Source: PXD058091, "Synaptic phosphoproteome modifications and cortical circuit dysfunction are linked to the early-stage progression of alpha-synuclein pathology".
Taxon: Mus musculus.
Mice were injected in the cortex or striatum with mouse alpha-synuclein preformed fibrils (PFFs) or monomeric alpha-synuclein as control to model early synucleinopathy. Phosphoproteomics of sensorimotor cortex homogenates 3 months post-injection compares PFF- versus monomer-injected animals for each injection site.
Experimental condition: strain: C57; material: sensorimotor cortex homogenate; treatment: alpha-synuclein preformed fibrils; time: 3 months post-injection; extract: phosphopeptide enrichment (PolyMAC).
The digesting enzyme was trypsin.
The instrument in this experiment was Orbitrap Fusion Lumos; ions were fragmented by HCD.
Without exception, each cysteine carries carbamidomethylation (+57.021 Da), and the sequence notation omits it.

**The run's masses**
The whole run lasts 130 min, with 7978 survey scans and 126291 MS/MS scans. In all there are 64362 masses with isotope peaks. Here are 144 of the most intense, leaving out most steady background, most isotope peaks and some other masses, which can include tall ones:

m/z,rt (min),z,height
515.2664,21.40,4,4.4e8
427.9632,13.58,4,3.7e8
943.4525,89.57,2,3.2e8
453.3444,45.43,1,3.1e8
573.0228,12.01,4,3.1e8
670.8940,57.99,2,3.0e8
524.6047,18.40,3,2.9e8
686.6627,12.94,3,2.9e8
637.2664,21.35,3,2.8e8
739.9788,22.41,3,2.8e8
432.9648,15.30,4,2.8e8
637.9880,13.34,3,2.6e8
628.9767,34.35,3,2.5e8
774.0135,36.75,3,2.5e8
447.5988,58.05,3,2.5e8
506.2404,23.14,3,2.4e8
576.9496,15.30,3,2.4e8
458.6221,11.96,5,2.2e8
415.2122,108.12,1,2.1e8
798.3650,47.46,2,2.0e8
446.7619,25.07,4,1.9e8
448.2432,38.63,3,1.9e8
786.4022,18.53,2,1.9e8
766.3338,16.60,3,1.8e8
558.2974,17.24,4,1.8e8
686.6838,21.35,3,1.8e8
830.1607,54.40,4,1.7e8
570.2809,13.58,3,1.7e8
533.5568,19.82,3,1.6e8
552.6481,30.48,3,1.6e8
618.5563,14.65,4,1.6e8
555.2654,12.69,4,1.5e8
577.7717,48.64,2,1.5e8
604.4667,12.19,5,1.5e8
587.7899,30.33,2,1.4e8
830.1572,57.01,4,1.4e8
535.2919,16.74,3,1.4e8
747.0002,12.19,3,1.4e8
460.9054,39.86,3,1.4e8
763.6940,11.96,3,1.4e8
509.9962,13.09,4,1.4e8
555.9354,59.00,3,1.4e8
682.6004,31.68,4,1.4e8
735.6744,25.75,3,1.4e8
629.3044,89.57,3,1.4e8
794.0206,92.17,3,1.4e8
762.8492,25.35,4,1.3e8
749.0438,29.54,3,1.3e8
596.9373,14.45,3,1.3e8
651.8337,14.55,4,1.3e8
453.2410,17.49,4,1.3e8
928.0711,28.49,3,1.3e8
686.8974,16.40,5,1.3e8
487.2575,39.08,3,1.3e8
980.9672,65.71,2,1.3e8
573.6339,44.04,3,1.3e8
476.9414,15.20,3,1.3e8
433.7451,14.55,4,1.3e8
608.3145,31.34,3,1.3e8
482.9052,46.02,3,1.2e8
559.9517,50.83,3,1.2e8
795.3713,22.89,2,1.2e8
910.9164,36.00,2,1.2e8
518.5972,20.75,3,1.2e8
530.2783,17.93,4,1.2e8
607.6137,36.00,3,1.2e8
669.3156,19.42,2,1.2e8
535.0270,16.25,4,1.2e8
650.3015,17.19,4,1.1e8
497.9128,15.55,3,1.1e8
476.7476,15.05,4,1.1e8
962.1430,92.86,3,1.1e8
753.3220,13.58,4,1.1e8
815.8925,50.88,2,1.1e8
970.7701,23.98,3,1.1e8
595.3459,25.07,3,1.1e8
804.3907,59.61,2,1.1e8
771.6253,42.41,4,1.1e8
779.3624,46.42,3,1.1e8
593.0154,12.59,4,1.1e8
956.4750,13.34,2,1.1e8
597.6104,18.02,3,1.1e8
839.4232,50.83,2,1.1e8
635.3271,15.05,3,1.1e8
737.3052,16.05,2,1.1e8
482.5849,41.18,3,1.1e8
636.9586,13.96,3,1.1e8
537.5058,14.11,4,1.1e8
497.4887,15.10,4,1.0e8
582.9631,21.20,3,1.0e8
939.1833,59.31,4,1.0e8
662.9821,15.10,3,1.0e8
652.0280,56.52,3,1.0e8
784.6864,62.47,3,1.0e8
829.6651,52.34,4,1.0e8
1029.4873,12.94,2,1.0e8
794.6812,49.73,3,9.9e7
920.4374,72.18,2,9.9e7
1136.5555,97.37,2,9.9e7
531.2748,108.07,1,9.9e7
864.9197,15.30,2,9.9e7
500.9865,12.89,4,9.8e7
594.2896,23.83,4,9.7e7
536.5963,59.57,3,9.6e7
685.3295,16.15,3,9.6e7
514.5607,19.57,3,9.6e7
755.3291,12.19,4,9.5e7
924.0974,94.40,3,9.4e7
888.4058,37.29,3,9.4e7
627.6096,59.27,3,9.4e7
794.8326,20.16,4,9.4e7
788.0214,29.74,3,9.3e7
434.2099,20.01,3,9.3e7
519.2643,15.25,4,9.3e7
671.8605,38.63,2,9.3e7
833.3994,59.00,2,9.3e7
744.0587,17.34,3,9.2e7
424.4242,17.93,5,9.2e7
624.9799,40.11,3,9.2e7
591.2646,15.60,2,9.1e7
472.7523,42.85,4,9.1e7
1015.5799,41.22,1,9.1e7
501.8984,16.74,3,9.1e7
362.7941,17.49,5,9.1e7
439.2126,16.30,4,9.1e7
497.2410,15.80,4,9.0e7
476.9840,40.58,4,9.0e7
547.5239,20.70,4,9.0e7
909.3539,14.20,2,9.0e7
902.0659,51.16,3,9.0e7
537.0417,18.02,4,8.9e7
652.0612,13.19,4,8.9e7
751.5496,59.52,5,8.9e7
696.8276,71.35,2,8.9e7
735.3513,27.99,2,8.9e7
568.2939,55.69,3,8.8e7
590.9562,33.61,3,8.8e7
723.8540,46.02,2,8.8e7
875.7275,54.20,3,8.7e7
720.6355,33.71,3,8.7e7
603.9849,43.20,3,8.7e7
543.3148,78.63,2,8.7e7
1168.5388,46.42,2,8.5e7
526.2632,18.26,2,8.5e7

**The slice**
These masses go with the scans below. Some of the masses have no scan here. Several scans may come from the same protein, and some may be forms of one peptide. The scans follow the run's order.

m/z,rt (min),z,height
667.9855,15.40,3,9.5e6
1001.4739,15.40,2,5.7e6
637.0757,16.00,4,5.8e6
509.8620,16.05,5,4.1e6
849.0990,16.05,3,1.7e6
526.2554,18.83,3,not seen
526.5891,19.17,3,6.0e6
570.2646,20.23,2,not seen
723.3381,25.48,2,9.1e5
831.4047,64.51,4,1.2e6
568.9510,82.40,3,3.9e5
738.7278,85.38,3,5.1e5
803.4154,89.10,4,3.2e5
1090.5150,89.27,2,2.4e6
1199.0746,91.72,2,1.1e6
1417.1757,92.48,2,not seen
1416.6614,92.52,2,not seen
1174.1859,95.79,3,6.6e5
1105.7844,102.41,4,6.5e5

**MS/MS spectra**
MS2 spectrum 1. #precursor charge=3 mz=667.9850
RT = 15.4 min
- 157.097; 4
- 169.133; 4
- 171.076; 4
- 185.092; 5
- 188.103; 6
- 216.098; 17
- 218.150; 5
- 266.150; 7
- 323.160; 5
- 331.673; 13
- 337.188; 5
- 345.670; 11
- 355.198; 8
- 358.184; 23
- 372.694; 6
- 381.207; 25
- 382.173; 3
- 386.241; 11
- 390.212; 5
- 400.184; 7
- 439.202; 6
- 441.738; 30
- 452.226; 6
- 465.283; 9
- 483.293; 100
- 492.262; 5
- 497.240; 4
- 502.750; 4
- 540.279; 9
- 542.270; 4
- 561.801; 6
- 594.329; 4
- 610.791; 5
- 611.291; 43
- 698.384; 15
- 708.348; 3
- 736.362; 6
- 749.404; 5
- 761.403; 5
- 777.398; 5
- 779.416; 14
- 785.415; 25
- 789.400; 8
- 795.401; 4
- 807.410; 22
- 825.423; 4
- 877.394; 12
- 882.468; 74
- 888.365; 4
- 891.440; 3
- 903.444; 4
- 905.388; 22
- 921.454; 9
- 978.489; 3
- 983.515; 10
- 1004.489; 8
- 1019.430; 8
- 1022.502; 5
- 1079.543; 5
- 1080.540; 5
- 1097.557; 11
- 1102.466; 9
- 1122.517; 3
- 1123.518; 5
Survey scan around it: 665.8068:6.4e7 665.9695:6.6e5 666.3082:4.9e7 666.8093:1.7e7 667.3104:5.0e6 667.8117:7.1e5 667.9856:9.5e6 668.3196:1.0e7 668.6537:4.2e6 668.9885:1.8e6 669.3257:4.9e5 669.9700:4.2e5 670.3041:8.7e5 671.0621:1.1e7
Candidate: NSRPSS(+79.97)PVNTPSSQPPAAK
How sure: 0.98
Explained peaks: int. PS-CO 157.097 | int. PS 185.092 | int. NT-CO 188.103 | int. NT 216.098 | y2 218.150 | int. PPA 266.150 | int. PPAA 337.188 | b3 358.184 | y4 386.241 | int. NTPS 400.184 | y9++ 441.738 | y5 483.293 | y10++ 492.262 | int. PSSQP 497.240 | y11-H2O++ 540.279 | b5 542.270 | y6-NH3 594.329 | b6-H3PO4 611.291 | y7 698.384 | b7-H3PO4 708.348 | y8 785.415 | b8-H3PO4 807.410 | a8 877.394 | y9 882.468 | b8-NH3 888.365 | b8 905.388 | b9-H3PO4 921.454 | y10 983.515 | b9 1019.430 | b10-H3PO4 1022.502 | y11-H2O 1079.543 | y11-NH3 1080.540 | y11 1097.557 | b10-H2O 1102.466

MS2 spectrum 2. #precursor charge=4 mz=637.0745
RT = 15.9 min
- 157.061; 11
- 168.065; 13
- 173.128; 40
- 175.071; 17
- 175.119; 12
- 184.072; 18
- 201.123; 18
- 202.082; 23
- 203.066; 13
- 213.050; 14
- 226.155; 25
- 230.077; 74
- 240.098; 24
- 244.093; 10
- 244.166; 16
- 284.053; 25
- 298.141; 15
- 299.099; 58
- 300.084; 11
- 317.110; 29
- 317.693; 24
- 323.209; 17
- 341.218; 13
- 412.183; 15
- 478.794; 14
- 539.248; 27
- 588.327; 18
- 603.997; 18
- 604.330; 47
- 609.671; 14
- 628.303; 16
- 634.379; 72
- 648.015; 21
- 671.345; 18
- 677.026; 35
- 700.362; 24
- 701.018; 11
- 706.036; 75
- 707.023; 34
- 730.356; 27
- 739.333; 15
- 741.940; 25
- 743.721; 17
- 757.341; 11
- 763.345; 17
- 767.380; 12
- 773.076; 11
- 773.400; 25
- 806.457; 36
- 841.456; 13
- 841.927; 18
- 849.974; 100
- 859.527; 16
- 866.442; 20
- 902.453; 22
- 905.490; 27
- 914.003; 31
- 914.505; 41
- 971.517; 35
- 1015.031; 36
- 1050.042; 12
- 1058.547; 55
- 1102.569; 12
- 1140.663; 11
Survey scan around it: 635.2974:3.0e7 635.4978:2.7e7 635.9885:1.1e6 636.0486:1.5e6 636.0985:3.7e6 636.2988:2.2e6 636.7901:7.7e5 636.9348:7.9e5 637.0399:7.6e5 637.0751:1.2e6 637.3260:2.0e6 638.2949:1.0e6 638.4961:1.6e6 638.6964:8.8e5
Candidate: NDSLSSDQSESVRPSPPKPHRPK
How sure: 0.99
Explained peaks: int. SS-H2O 157.061 | int. SL-CO 173.128 | int. SS 175.071 | int. SL 201.123 | a2 202.082 | int. DS 203.066 | b2-NH3 213.050 | y2-H2O 226.155 | b2 230.077 | int. DQ 244.093 | y2 244.166 | b3-H2O 299.099 | b3-NH3 300.084 | b3 317.110 | y5++ 317.693 | int. PPK 323.209 | b4-H2O 412.183 | y8++ 478.794 | y16+++ 609.671 | y5 634.379 | y17+++ 648.015 | y18+++ 677.026 | y19+++ 706.036 | y13++ 741.940 | y14++ 806.457 | y15-NH3++ 841.456 | y15++ 849.974 | y7 859.527 | y16-NH3++ 905.490 | y16++ 914.003 | y16++ isotope 914.505 | y17++ 971.517 | y18++ 1015.031 | y19-NH3++ 1050.042 | y19++ 1058.547 | y10 1140.663

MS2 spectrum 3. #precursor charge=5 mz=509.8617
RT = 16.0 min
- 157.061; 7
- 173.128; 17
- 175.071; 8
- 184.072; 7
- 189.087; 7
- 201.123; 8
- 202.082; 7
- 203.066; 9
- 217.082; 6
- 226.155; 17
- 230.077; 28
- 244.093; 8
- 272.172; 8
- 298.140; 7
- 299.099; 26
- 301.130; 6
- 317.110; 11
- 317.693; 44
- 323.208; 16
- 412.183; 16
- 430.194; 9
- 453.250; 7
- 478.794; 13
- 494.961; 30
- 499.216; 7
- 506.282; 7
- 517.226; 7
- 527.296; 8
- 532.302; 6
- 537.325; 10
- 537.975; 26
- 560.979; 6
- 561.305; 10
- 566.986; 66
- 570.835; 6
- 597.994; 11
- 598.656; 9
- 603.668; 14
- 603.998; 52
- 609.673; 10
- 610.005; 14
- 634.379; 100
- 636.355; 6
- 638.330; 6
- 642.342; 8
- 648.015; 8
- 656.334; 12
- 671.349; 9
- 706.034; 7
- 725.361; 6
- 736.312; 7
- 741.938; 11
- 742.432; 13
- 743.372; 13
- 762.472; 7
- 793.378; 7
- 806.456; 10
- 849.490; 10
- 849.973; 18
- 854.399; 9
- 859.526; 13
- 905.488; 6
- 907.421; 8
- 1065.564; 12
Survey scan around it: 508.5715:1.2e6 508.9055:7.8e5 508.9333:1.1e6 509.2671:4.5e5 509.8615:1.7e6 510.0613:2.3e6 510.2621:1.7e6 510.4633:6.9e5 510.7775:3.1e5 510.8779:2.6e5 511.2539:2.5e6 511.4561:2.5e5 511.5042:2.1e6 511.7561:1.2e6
Same neutral mass as scan 2, at another charge and at about the same time. Shared peaks include that scan's y7, y8++, y13++, y14++, y15++, y16+++, y17+++ and y19+++.
Candidate: NDSLSSDQSESVRPSPPKPHRPK
How sure: 0.99
Explained peaks: int. SS-H2O 157.061 | int. SL-CO 173.128 | int. SS 175.071 | int. SE-CO 189.087 | int. SL 201.123 | a2 202.082 | int. DS 203.066 | int. SE 217.082 | y2-H2O 226.155 | b2 230.077 | int. DQ 244.093 | b3-H2O 299.099 | b3 317.110 | y5++ 317.693 | int. PPK 323.208 | b4-H2O 412.183 | b4 430.194 | y8++ 478.794 | y13+++ 494.961 | b5-H2O 499.216 | b5 517.226 | y4 537.325 | y14+++ 537.975 | y15+++ 566.986 | y10++ 570.835 | y16+++ 609.673 | y16+++ isotope 610.005 | y5 634.379 | y17+++ 648.015 | y19+++ 706.034 | y13++ 741.938 | y6 762.472 | y14++ 806.456 | y15++ 849.973 | y7 859.526 | y16-NH3++ 905.488

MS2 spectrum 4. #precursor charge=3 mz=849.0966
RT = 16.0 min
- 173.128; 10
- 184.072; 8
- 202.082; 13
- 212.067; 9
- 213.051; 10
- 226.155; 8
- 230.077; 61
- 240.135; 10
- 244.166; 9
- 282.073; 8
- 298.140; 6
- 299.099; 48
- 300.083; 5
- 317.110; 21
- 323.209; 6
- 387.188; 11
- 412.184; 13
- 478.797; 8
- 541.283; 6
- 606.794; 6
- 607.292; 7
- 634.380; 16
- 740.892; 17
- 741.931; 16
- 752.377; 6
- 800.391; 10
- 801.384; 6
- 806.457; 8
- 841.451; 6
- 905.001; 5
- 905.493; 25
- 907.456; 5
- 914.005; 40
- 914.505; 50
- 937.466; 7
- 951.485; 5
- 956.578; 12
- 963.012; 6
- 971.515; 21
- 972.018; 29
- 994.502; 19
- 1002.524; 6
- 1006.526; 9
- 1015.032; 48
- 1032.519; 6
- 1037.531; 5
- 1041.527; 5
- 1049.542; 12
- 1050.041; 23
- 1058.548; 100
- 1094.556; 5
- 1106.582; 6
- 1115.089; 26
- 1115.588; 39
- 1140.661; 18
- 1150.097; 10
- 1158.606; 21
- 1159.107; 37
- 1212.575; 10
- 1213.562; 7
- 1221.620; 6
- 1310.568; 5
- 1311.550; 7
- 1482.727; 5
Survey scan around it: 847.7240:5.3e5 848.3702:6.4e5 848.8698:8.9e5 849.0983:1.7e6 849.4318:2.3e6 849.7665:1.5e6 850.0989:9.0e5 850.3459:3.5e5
The same neutral mass as scan 2, in a different charge state and at about the same time. Recurring here: scan 2's y8++, y10, y13++, y14++, y16++, y17++, y18++ and y19++.
Candidate: NDSLSSDQSESVRPSPPKPHRPK
How sure: 0.99
Explained peaks: a2 202.082 | b2-H2O 212.067 | b2-NH3 213.051 | y2-H2O 226.155 | b2 230.077 | y2 244.166 | b3-H2O 299.099 | b3-NH3 300.083 | b3 317.110 | int. PPK 323.209 | b4-H2O 412.184 | y8++ 478.797 | y5 634.380 | y13++ 741.931 | y14++ 806.457 | y16-H2O++ 905.001 | y16-NH3++ 905.493 | y16++ 914.005 | y16++ isotope 914.505 | y8 956.578 | y17-NH3++ 963.012 | y17++ 971.515 | y17++ isotope 972.018 | y18-NH3++ 1006.526 | y18++ 1015.032 | y19-H2O++ 1049.542 | y19-NH3++ 1050.041 | y19++ 1058.548 | y20-NH3++ 1106.582 | y20++ 1115.089 | y20++ isotope 1115.588 | y10 1140.661 | y21-NH3++ 1150.097 | y21++ 1158.606 | y21++ isotope 1159.107

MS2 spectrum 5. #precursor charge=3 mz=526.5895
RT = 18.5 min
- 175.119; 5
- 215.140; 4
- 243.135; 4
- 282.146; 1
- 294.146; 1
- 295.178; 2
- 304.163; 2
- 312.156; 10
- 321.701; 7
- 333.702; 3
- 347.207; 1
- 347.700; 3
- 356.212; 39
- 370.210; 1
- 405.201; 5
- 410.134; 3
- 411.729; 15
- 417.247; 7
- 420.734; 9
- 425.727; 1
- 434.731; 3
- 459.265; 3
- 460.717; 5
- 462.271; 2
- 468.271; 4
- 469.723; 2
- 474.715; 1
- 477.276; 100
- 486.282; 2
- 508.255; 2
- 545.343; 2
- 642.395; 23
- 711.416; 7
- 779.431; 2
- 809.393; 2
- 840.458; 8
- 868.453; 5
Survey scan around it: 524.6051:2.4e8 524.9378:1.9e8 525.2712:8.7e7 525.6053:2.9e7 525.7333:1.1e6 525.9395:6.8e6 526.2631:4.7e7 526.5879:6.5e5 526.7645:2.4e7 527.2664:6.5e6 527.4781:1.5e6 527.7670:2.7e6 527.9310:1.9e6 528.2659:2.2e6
Candidate: no peptide assigned

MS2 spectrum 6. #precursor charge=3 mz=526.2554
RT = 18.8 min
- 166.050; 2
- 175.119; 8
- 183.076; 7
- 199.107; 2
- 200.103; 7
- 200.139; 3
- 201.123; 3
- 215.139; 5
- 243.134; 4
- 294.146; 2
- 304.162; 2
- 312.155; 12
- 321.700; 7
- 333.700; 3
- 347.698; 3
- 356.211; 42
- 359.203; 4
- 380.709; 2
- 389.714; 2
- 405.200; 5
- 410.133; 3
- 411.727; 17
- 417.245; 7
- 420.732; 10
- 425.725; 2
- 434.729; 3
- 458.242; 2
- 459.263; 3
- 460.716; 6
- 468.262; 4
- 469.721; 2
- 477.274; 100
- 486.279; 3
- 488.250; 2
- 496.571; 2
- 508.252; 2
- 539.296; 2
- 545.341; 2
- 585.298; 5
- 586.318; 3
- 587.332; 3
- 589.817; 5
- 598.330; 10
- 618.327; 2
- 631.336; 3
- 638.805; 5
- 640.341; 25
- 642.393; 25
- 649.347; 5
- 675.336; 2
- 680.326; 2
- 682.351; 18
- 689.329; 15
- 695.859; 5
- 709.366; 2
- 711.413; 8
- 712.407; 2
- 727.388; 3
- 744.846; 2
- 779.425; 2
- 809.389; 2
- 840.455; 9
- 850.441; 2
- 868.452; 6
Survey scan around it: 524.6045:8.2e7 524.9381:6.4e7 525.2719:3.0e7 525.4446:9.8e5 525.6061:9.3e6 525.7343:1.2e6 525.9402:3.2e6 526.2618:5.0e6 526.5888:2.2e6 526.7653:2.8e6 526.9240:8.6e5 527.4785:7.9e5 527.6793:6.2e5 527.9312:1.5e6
Candidate: AQTTARVS(+79.97)PPESPR
How sure: 0.98
Explained peaks: y1 175.119 | b2-NH3 183.076 | b2 200.103 | y3 359.203 | y8-H3PO4++ 425.725 | y4 488.250 | y10-H3PO4++ 539.296 | y5 585.298 | y11-H3PO4++ 589.817 | y11++ 638.805 | y12-H3PO4++ 640.341 | y12-H2O++ 680.326 | y6 682.351 | y12++ 689.329 | y13-NH3++ 744.846 | y8-H3PO4 850.441

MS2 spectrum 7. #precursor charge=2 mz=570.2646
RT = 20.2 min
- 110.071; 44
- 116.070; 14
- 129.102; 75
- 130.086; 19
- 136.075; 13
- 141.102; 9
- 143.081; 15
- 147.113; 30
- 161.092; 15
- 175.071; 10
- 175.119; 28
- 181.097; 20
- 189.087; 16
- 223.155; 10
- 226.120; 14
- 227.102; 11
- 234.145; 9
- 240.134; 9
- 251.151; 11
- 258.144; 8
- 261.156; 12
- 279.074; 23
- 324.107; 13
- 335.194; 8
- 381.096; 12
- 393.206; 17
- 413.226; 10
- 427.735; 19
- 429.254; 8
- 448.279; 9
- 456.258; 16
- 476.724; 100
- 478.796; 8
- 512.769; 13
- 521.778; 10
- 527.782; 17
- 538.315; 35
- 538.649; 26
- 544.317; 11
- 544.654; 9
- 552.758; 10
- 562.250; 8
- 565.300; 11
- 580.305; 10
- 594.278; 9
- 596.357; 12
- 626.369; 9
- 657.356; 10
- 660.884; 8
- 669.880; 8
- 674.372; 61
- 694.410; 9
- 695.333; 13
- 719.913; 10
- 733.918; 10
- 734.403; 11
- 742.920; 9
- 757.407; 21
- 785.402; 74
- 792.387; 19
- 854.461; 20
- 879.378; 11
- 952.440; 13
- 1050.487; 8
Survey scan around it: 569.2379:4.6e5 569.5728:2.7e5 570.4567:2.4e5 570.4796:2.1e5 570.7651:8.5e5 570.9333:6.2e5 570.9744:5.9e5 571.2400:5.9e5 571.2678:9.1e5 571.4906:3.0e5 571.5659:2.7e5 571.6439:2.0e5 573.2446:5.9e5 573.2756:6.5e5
Candidate: HY(+79.97)GGLTGLNK
How sure: 0.50
Explained peaks: imm H 110.071 | y1-H2O 129.102 | y1-NH3 130.086 | imm Y 136.075 | y1 147.113 | y5-NH3++ 258.144 | y2 261.156 | b2 381.096 | b8 879.378

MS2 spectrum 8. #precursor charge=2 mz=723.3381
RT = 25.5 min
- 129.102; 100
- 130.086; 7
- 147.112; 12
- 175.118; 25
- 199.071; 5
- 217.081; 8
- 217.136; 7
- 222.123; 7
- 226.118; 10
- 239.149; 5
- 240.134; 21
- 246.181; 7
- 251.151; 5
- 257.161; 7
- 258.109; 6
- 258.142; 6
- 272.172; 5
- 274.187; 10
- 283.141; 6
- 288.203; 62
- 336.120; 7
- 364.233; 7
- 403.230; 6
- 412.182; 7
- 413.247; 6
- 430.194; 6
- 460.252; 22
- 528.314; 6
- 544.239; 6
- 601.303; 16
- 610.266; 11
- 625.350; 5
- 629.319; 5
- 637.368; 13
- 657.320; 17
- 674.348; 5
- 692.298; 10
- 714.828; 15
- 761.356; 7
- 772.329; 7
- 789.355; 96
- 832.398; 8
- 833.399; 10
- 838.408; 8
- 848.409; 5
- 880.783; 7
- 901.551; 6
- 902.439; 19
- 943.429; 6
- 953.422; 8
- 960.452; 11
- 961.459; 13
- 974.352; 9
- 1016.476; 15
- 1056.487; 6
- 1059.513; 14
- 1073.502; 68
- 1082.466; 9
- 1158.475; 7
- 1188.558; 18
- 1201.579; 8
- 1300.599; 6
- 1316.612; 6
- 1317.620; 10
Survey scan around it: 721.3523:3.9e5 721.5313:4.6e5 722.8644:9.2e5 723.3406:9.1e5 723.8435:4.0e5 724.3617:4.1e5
Candidate: DEKGNLPCEDLR
How sure: 0.99
Explained peaks: y1 175.118 | a2 217.081 | int. EK-H2O 240.134 | int. EK 258.142 | y2 288.203 | y3 403.230 | b4-H2O 412.182 | int. KGNL 413.247 | b4 430.194 | b5 544.239 | y10++ 601.303 | b6 657.320 | y5 692.298 | p-NH3++ 714.828 | y6-NH3 772.329 | y6 789.355 | y7 902.439 | y8 1016.476 | y9-NH3 1056.487 | y9 1073.502 | b10 1158.475
Likely co-fragmented peptide: KQEVQAWDGEVR (2+), giving b2 257.161 | y2 274.187 | y4 460.252 | y6 761.356 | y7 832.398 | y8 960.452 | y10 1188.558

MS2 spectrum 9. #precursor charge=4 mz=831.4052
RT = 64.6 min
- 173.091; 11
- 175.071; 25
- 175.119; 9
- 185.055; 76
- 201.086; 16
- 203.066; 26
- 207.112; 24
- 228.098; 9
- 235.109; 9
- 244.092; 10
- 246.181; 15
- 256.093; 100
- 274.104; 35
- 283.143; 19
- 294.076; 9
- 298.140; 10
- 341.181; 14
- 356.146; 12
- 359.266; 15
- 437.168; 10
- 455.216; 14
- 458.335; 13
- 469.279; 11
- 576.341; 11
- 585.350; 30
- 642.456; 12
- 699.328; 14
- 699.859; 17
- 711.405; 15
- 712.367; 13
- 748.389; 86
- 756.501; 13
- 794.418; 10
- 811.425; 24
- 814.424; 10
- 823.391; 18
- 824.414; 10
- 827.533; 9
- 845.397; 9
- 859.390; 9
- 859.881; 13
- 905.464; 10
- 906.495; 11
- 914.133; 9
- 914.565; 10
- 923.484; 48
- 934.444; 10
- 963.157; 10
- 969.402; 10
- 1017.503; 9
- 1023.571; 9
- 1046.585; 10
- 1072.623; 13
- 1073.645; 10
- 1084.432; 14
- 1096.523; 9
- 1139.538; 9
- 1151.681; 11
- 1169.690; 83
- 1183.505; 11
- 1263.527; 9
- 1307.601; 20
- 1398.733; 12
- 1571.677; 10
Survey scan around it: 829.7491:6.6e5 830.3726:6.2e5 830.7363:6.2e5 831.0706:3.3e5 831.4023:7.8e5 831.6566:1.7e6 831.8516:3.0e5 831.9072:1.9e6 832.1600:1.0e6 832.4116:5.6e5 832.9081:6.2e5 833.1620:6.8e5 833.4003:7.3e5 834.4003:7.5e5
Candidate: DSAYFSDNDSEPDKKPEEVPGTSANALVLVK
How sure: 0.90
Explained peaks: a2 175.071 | b2-H2O 185.055 | b2 203.066 | int. AY-CO 207.112 | int. AY 235.109 | y2 246.181 | b3-H2O 256.093 | b3 274.104 | int. PDK 341.181 | int. PEE 356.146 | y3 359.266 | b4 437.168 | int. PEEV 455.216 | y4 458.335 | int. PDKK 469.279 | y12-H2O++ 576.341 | y12++ 585.350 | y6 642.456 | y7 756.501 | y8 827.533 | y9 914.565 | y20++ 1046.585 | y11 1072.623 | y12-H2O 1151.681 | y12 1169.690

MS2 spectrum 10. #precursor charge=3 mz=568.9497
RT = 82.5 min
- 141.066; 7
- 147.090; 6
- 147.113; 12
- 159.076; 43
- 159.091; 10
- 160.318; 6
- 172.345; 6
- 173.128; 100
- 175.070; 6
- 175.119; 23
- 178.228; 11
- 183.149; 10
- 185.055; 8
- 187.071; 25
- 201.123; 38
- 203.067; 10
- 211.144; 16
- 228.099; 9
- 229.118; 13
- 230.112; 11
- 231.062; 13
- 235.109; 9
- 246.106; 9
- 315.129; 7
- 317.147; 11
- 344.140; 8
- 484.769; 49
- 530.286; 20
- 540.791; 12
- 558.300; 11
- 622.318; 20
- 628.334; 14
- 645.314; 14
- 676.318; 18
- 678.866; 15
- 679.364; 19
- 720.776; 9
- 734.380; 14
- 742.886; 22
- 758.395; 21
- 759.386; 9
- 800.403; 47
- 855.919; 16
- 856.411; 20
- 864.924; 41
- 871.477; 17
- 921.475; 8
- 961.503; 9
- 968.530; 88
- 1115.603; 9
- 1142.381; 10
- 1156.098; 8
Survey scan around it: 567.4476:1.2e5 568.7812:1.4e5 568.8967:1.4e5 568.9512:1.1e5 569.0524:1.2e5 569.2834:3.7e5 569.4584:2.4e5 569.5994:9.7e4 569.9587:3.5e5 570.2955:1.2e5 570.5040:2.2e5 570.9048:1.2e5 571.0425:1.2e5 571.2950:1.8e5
Candidate: DASSSAAFPILDHFAR
How sure: 0.99
Explained peaks: a2 159.076 | y1 175.119 | b2 187.071 | int. SAA 230.112 | a3 246.106 | int. SSAA 317.147 | y8++ 484.769 | y4 530.286 | y9++ 558.300 | y5 645.314 | y6 758.395 | y7 871.477 | y8 968.530 | y9 1115.603

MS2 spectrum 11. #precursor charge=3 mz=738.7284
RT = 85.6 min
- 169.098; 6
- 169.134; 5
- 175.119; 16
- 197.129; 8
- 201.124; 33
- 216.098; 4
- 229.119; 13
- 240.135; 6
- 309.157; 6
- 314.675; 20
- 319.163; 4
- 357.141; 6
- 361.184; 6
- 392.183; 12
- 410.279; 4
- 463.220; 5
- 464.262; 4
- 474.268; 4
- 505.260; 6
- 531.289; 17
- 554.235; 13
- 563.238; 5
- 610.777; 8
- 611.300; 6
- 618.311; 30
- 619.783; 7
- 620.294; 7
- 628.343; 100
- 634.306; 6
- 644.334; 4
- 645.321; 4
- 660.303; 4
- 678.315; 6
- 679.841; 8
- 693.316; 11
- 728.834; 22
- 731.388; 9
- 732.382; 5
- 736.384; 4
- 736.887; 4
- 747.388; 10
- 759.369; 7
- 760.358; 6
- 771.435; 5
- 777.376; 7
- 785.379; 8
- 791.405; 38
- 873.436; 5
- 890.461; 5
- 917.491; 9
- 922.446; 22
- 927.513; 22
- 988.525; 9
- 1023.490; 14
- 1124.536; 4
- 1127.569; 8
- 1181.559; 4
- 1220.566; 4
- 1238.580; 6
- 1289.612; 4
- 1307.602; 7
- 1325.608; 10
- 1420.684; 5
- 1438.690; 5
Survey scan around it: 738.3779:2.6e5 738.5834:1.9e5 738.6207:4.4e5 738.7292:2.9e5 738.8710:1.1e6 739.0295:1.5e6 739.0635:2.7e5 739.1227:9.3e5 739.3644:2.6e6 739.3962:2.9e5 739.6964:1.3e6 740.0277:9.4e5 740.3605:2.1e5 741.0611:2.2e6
Candidate: KPALPYTPGSDVAGIIESVGDK
How sure: 0.90
Explained peaks: b4-NH3++ 197.129 | y3 319.163 | b4 410.279 | y5 505.260 | y6 634.306 | y13++ 645.321 | y7 747.388 | b7 771.435 | b18-NH3++ 890.461 | y9 917.491 | y10 988.525 | b11 1127.569
Likely co-fragmented peptide: DLYANTVLSGGTTMYPGIADR (3+), giving y1 175.119 | b2 229.119 | y3 361.184 | b3 392.183 | b4 463.220 | y4 474.268 | y5 531.289 | y6 628.343 | b7 777.376 | y7 791.405 | y8 922.446 | y9 1023.490 | y10 1124.536 | y11 1181.559 | y12 1238.580 | y13 1325.608 | y14 1438.690

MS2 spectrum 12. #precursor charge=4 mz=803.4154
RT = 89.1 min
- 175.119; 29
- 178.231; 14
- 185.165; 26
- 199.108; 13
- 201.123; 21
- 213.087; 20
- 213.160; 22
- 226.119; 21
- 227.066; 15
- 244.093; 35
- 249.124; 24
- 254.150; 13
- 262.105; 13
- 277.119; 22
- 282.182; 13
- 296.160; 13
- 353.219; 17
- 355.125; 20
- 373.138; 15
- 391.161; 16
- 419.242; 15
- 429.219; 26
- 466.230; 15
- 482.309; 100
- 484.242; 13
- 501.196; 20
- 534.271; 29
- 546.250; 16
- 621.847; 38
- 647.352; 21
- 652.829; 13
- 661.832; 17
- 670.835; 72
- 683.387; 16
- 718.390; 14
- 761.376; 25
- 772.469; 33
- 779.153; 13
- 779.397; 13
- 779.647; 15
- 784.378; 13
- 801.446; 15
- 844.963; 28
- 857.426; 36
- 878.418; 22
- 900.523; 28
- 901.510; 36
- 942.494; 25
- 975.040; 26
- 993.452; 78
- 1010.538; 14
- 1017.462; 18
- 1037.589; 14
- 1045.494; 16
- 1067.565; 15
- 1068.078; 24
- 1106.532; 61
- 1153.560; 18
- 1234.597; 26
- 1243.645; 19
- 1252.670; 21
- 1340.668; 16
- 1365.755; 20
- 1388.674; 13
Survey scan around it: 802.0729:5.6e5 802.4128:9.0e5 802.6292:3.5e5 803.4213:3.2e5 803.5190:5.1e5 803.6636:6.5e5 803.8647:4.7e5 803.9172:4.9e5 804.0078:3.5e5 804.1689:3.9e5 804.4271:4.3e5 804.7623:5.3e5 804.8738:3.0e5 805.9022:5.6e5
Candidate: VISAPVSDATPDYAVVTALPPTSTPPT(+79.97)PPLR
How sure: 0.60
Explained peaks: y1 175.119 | a2 185.165 | b2 213.160 | b3-H2O 282.182 | int. PPT 296.160 | b4-H2O 353.219 | y7++ 429.219 | y4 482.309 | int. PPTST 484.242 | y12-H3PO4++ 621.847 | y12-H2O++ 661.832 | y12++ 670.835 | y7 857.426 | y9 1045.494 | b12 1153.560 | y12 1340.668

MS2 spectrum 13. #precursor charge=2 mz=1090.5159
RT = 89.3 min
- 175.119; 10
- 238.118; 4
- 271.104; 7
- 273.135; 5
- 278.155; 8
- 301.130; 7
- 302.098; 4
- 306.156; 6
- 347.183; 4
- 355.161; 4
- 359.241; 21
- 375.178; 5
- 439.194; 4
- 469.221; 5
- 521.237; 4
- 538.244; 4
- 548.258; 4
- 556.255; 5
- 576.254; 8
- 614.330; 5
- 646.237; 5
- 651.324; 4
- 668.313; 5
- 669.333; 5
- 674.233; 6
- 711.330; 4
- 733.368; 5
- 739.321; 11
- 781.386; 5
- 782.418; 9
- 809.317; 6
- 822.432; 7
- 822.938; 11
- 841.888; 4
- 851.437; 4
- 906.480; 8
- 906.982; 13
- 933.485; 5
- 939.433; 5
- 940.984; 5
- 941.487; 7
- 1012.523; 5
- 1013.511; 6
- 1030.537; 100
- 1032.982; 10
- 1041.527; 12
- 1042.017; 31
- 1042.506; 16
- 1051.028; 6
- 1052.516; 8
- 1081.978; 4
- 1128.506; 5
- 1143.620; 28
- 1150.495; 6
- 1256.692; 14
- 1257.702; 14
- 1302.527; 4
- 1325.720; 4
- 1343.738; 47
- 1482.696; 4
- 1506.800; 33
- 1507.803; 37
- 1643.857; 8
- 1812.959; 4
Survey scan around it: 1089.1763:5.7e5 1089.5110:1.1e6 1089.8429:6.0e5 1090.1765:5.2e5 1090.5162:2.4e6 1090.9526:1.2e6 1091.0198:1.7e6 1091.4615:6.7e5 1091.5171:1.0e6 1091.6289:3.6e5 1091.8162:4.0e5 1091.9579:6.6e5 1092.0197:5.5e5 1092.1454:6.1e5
Candidate: SNS(+79.97)PAHYSLLPSLQMDALR
How sure: 0.75
Other possibilities: S(+79.97)NSPAHYSLLPSLQMDALR, probability 0.20
Same sequence; the site is what is uncertain.
Explained peaks, taking the likeliest candidate: y1 175.119 | b3-H3PO4 271.104 | int. HY-CO 273.135 | int. HY 301.130 | int. PAH 306.156 | y3 359.241 | b5-H3PO4 439.194 | int. PAHY 469.221 | int. PAHYS 556.255 | b6-H3PO4 576.254 | a6 646.237 | int. PAHYSL 669.333 | b6 674.233 | y6 733.368 | b7-H3PO4 739.321 | y14++ 822.432 | y14++ isotope 822.938 | y16++ 906.480 | y16++ isotope 906.982 | y8 933.485 | b9-H3PO4 939.433 | y17-H3PO4++ 940.984 | y17-H3PO4++ isotope 941.487 | y9-H2O 1012.523 | y9-NH3 1013.511 | y9 1030.537 | p-H3PO4++ 1041.527 | b10-H3PO4 1052.516 | y10 1143.620 | b10 1150.495 | y12-H2O 1325.720 | y12 1343.738 | y13 1506.800 | y13 isotope 1507.803 | y14 1643.857

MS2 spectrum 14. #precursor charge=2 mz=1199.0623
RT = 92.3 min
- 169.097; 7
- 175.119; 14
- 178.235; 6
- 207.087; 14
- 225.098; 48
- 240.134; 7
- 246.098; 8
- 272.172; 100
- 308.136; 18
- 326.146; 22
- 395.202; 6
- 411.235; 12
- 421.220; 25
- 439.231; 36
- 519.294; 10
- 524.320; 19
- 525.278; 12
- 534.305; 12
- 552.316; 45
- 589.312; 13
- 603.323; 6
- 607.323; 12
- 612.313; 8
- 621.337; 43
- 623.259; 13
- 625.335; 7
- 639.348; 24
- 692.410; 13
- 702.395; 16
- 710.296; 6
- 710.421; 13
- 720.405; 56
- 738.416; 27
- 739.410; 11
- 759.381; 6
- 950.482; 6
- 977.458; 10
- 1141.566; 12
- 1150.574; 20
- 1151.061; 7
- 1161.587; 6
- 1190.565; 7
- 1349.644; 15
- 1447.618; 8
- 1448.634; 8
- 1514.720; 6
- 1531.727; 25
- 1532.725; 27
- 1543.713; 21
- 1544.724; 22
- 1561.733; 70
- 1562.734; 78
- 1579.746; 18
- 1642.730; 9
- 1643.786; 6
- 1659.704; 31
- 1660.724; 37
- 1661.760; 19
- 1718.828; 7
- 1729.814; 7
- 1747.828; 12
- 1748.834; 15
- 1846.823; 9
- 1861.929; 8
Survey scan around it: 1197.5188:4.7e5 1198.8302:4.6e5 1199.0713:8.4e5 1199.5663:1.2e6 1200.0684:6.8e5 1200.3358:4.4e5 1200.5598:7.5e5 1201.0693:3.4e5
Candidate: HSTLLSVPDSTLASMFSPSS(+79.97)PR
How sure: 0.95
Explained peaks: y1 175.119 | b2-H2O 207.087 | b2 225.098 | y2 272.172 | b3-H2O 308.136 | b3 326.146 | a4 411.235 | b4-H2O 421.220 | b4 439.231 | a5 524.320 | y5-H3PO4 525.278 | b5-H2O 534.305 | b5 552.316 | y6-H3PO4 612.313 | b6-H2O 621.337 | y5 623.259 | b6 639.348 | y6 710.296 | a7 710.421 | b7-H2O 720.405 | b7 738.416 | y7-H3PO4 759.381 | b9 950.482 | y9-H3PO4 977.458 | y11-H3PO4 1161.587 | p-NH3++ 1190.565 | y13-H3PO4 1349.644 | y13 1447.618 | y15-H3PO4 1561.733 | y15-H3PO4 isotope 1562.734 | y15 1659.704 | y17-H3PO4 1747.828 | y17-H3PO4 isotope 1748.834

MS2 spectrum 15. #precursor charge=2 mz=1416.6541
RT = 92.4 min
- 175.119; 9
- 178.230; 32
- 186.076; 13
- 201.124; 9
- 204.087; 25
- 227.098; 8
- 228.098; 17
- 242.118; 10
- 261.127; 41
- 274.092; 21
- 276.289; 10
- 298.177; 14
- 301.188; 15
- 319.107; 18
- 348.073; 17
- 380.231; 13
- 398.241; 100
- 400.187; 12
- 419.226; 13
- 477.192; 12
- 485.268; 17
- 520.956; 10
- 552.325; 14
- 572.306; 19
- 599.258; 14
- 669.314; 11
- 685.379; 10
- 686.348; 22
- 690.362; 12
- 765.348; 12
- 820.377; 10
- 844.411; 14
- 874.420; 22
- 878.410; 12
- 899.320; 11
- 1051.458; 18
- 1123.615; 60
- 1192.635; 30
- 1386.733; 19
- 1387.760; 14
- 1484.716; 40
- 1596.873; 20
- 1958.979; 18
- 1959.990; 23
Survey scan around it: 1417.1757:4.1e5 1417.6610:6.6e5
Candidate: SCAWPTSNFSPLPPS(+79.97)PPIMISSPPGK
How sure: 0.90
Explained peaks: int. IS 201.124 | int. SPL 298.177 | y3 301.188 | b3 319.107 | y4-H2O 380.231 | y4 398.241 | y5 485.268 | int. PPIMI 552.325 | y6 572.306 | y7 685.379 | y11 1123.615 | y12-H3PO4 1192.635 | y14-H3PO4 1386.733 | y14 1484.716 | y16-H3PO4 1596.873

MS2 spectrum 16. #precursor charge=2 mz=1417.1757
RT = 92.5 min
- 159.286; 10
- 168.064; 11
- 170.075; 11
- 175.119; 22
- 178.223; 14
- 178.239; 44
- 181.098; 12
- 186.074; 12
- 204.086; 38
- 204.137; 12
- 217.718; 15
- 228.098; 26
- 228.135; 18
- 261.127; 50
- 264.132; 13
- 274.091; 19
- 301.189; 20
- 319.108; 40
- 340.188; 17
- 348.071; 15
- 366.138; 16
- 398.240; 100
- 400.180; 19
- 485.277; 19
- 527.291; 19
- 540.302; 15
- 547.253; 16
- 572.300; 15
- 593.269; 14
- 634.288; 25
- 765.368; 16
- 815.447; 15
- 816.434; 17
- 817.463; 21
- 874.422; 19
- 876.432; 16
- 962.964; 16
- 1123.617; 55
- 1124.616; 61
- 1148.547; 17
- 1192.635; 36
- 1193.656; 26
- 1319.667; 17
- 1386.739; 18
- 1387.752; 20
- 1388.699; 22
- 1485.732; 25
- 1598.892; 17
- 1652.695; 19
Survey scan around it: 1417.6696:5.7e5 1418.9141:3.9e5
Candidate: SCAWPTSNFSPLPPS(+79.97)PPIMISSPPGK selected as M+1
How sure: 0.80
Other possibilities: SCAWPTSNFS(+79.97)PLPPSPPIMISSPPGK selected as M+1, probability 0.10
Same sequence; the site is what is uncertain.
Explained peaks, taking the likeliest candidate: y2 204.137 | y3 301.189 | b3 319.108 | y4 398.240 | y5 485.277 | int. PTSNF 547.253 | y6 572.300 | int. PTSNFS 634.288 | y8 816.434 | y11 1123.617 | y11 isotope 1124.616 | y12-H3PO4 1192.635 | y14-H3PO4 1386.739 | y14-H3PO4 isotope 1387.752

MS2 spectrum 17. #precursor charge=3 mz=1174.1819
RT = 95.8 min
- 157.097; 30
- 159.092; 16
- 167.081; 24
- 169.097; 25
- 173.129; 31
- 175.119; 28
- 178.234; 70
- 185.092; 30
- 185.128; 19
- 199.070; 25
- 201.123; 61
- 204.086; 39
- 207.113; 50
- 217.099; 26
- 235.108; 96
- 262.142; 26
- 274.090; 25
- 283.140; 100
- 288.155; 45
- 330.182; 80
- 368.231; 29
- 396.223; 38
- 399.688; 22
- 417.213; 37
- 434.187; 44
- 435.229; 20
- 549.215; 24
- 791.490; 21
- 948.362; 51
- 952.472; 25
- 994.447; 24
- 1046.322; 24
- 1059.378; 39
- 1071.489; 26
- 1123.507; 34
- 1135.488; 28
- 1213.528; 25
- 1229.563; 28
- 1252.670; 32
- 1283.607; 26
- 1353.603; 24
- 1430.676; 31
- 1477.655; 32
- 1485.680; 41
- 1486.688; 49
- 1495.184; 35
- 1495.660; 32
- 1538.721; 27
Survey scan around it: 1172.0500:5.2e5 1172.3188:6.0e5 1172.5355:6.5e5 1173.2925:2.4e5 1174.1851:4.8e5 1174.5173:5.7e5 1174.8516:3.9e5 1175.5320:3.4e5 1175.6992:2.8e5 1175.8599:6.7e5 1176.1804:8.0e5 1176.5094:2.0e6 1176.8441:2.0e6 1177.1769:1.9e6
Candidate: FSISPANIASFSLTHLTDSDIEQGGSS(+79.97)EDGDKD
How sure: 0.35
Other possibilities: FSISPANIASFSLTHLTDSDIEQGGS(+79.97)SEDGDKD, probability 0.25
Same sequence; the site is what is uncertain.
Explained peaks, taking the likeliest candidate: a2 207.113 | b2-H2O 217.099 | b2 235.108 | y2 262.142 | int. PAN 283.140 | int. SIS 288.155 | b3-H2O 330.182 | int. PANI 396.223 | b4-H2O 417.213 | y4 434.187 | b4 435.229 | y5 549.215 | y10-H3PO4 948.362 | y10 1046.322 | y26-H3PO4++ 1353.603 | b28-H2O++ 1477.655 | b28++ 1486.688 | b29-H3PO4++ 1495.184

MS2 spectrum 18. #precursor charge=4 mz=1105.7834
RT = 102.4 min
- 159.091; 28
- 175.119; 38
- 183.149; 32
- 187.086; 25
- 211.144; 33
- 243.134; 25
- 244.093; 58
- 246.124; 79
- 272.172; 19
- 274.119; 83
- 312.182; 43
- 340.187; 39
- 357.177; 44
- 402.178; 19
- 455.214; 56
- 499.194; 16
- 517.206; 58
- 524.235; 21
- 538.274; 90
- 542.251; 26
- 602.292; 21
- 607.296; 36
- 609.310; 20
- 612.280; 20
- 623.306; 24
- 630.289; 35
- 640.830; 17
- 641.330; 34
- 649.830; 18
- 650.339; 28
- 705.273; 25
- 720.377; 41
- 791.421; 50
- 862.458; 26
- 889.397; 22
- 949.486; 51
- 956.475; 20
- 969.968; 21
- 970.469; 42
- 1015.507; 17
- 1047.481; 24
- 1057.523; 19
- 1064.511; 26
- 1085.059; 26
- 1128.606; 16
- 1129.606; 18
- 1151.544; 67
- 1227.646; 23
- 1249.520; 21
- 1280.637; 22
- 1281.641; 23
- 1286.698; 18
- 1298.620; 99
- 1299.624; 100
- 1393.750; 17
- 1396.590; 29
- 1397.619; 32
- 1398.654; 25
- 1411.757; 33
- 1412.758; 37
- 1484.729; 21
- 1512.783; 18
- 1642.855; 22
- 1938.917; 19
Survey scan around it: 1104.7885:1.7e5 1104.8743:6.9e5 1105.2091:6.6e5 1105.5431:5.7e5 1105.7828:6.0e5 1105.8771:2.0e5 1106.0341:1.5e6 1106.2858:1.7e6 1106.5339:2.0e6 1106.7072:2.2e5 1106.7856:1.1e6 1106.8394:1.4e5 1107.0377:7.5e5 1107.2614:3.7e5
Candidate: SWQDLIETPLTSSGLHYLQTLPLEDSVFSDSAAIS(+79.97)PEHR
How sure: 0.90
Explained peaks: imm W 159.091 | y1 175.119 | int. PL-CO 183.149 | int. PL 211.144 | int. IE 243.134 | int. QD 244.093 | a2 246.124 | b2 274.119 | y2 312.182 | int. PLE 340.187 | int. QDL 357.177 | b3 402.178 | int. PLED 455.214 | b4-H2O 499.194 | b4 517.206 | y9++ 524.235 | y4 538.274 | a5 602.292 | y5-H3PO4 607.296 | b5-H2O 612.280 | b5 630.289 | y5 705.273 | y6-H3PO4 720.377 | y7-H3PO4 791.421 | y8-H3PO4 862.458 | y7 889.397 | y9-H3PO4 949.486 | y18-H3PO4++ 969.968 | y18-H3PO4++ isotope 970.469 | y10-H3PO4 1064.511 | y11-H3PO4 1151.544 | y11 1249.520 | y12-H3PO4 1298.620 | y12-H3PO4 isotope 1299.624 | y12 1396.590 | y18-H3PO4 1938.917

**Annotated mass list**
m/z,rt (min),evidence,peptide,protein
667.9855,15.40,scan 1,NSRPSS(+79.97)PVNTPSSQPPAAK,Enah
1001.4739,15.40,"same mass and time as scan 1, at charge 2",NSRPSS(+79.97)PVNTPSSQPPAAK,Enah
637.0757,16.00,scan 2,NDSLSSDQSESVRPSPPKPHRPK,Rims1
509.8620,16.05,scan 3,NDSLSSDQSESVRPSPPKPHRPK,Rims1
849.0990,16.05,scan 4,NDSLSSDQSESVRPSPPKPHRPK,Rims1
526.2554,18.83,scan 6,AQTTARVS(+79.97)PPESPR,Rims1
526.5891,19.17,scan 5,unknown,-
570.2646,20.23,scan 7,HY(+79.97)GGLTGLNK (uncertain),"Pgam1 (or a close relative), if the peptide is right"
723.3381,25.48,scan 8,DEKGNLPCEDLR,Cnksr2
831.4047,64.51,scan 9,DSAYFSDNDSEPDKKPEEVPGTSANALVLVK,Lmtk2
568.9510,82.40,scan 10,DASSSAAFPILDHFAR,Lmtk2
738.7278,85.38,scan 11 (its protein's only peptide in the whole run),KPALPYTPGSDVAGIIESVGDK,Cryz (rests on one peptide)
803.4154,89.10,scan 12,VISAPVSDATPDYAVVTALPPTSTPPT(+79.97)PPLR (uncertain),"Enah, if the peptide is right"
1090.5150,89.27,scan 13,SNS(+79.97)PAHYSLLPSLQMDALR (site uncertain),Cnksr2
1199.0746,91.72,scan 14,HSTLLSVPDSTLASMFSPSS(+79.97)PR,Kctd8
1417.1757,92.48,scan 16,SCAWPTSNFSPLPPS(+79.97)PPIMISSPPGK selected as M+1 (site uncertain),Enah
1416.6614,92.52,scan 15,SCAWPTSNFSPLPPS(+79.97)PPIMISSPPGK,Enah
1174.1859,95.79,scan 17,FSISPANIASFSLTHLTDSDIEQGGSS(+79.97)EDGDKD (only a guess),"Lmtk2, if the peptide is right"
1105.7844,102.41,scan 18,SWQDLIETPLTSSGLHYLQTLPLEDSVFSDSAAIS(+79.97)PEHR,Cnksr2

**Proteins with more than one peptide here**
- Scans 1, 15 and 16: 2 peptides of Protein enabled homolog (Enah, Q03173). These scans cover residues 350-394 of its 802 residues. Scan 12 may belong here too.
- Scans 2, 3, 4 and 6: 2 peptides of Regulating synaptic membrane exocytosis 1 (Rims1, F6VBV0). These scans cover residues 436-449 and 512-534 of its 1666 residues.
- Scans 8, 13 and 18: 3 peptides of Connector enhancer of kinase suppressor of ras 2 (Cnksr2, Q80YA9). These scans cover residues 365-376, 503-521 and 767-805 of its 1032 residues.
- Scans 9 and 10: 2 peptides of Serine/threonine-protein kinase LMTK2 (Lmtk2, Q3TYD6). These scans cover residues 436-451 and 1071-1101 of its 1471 residues. Scan 17 may belong here too.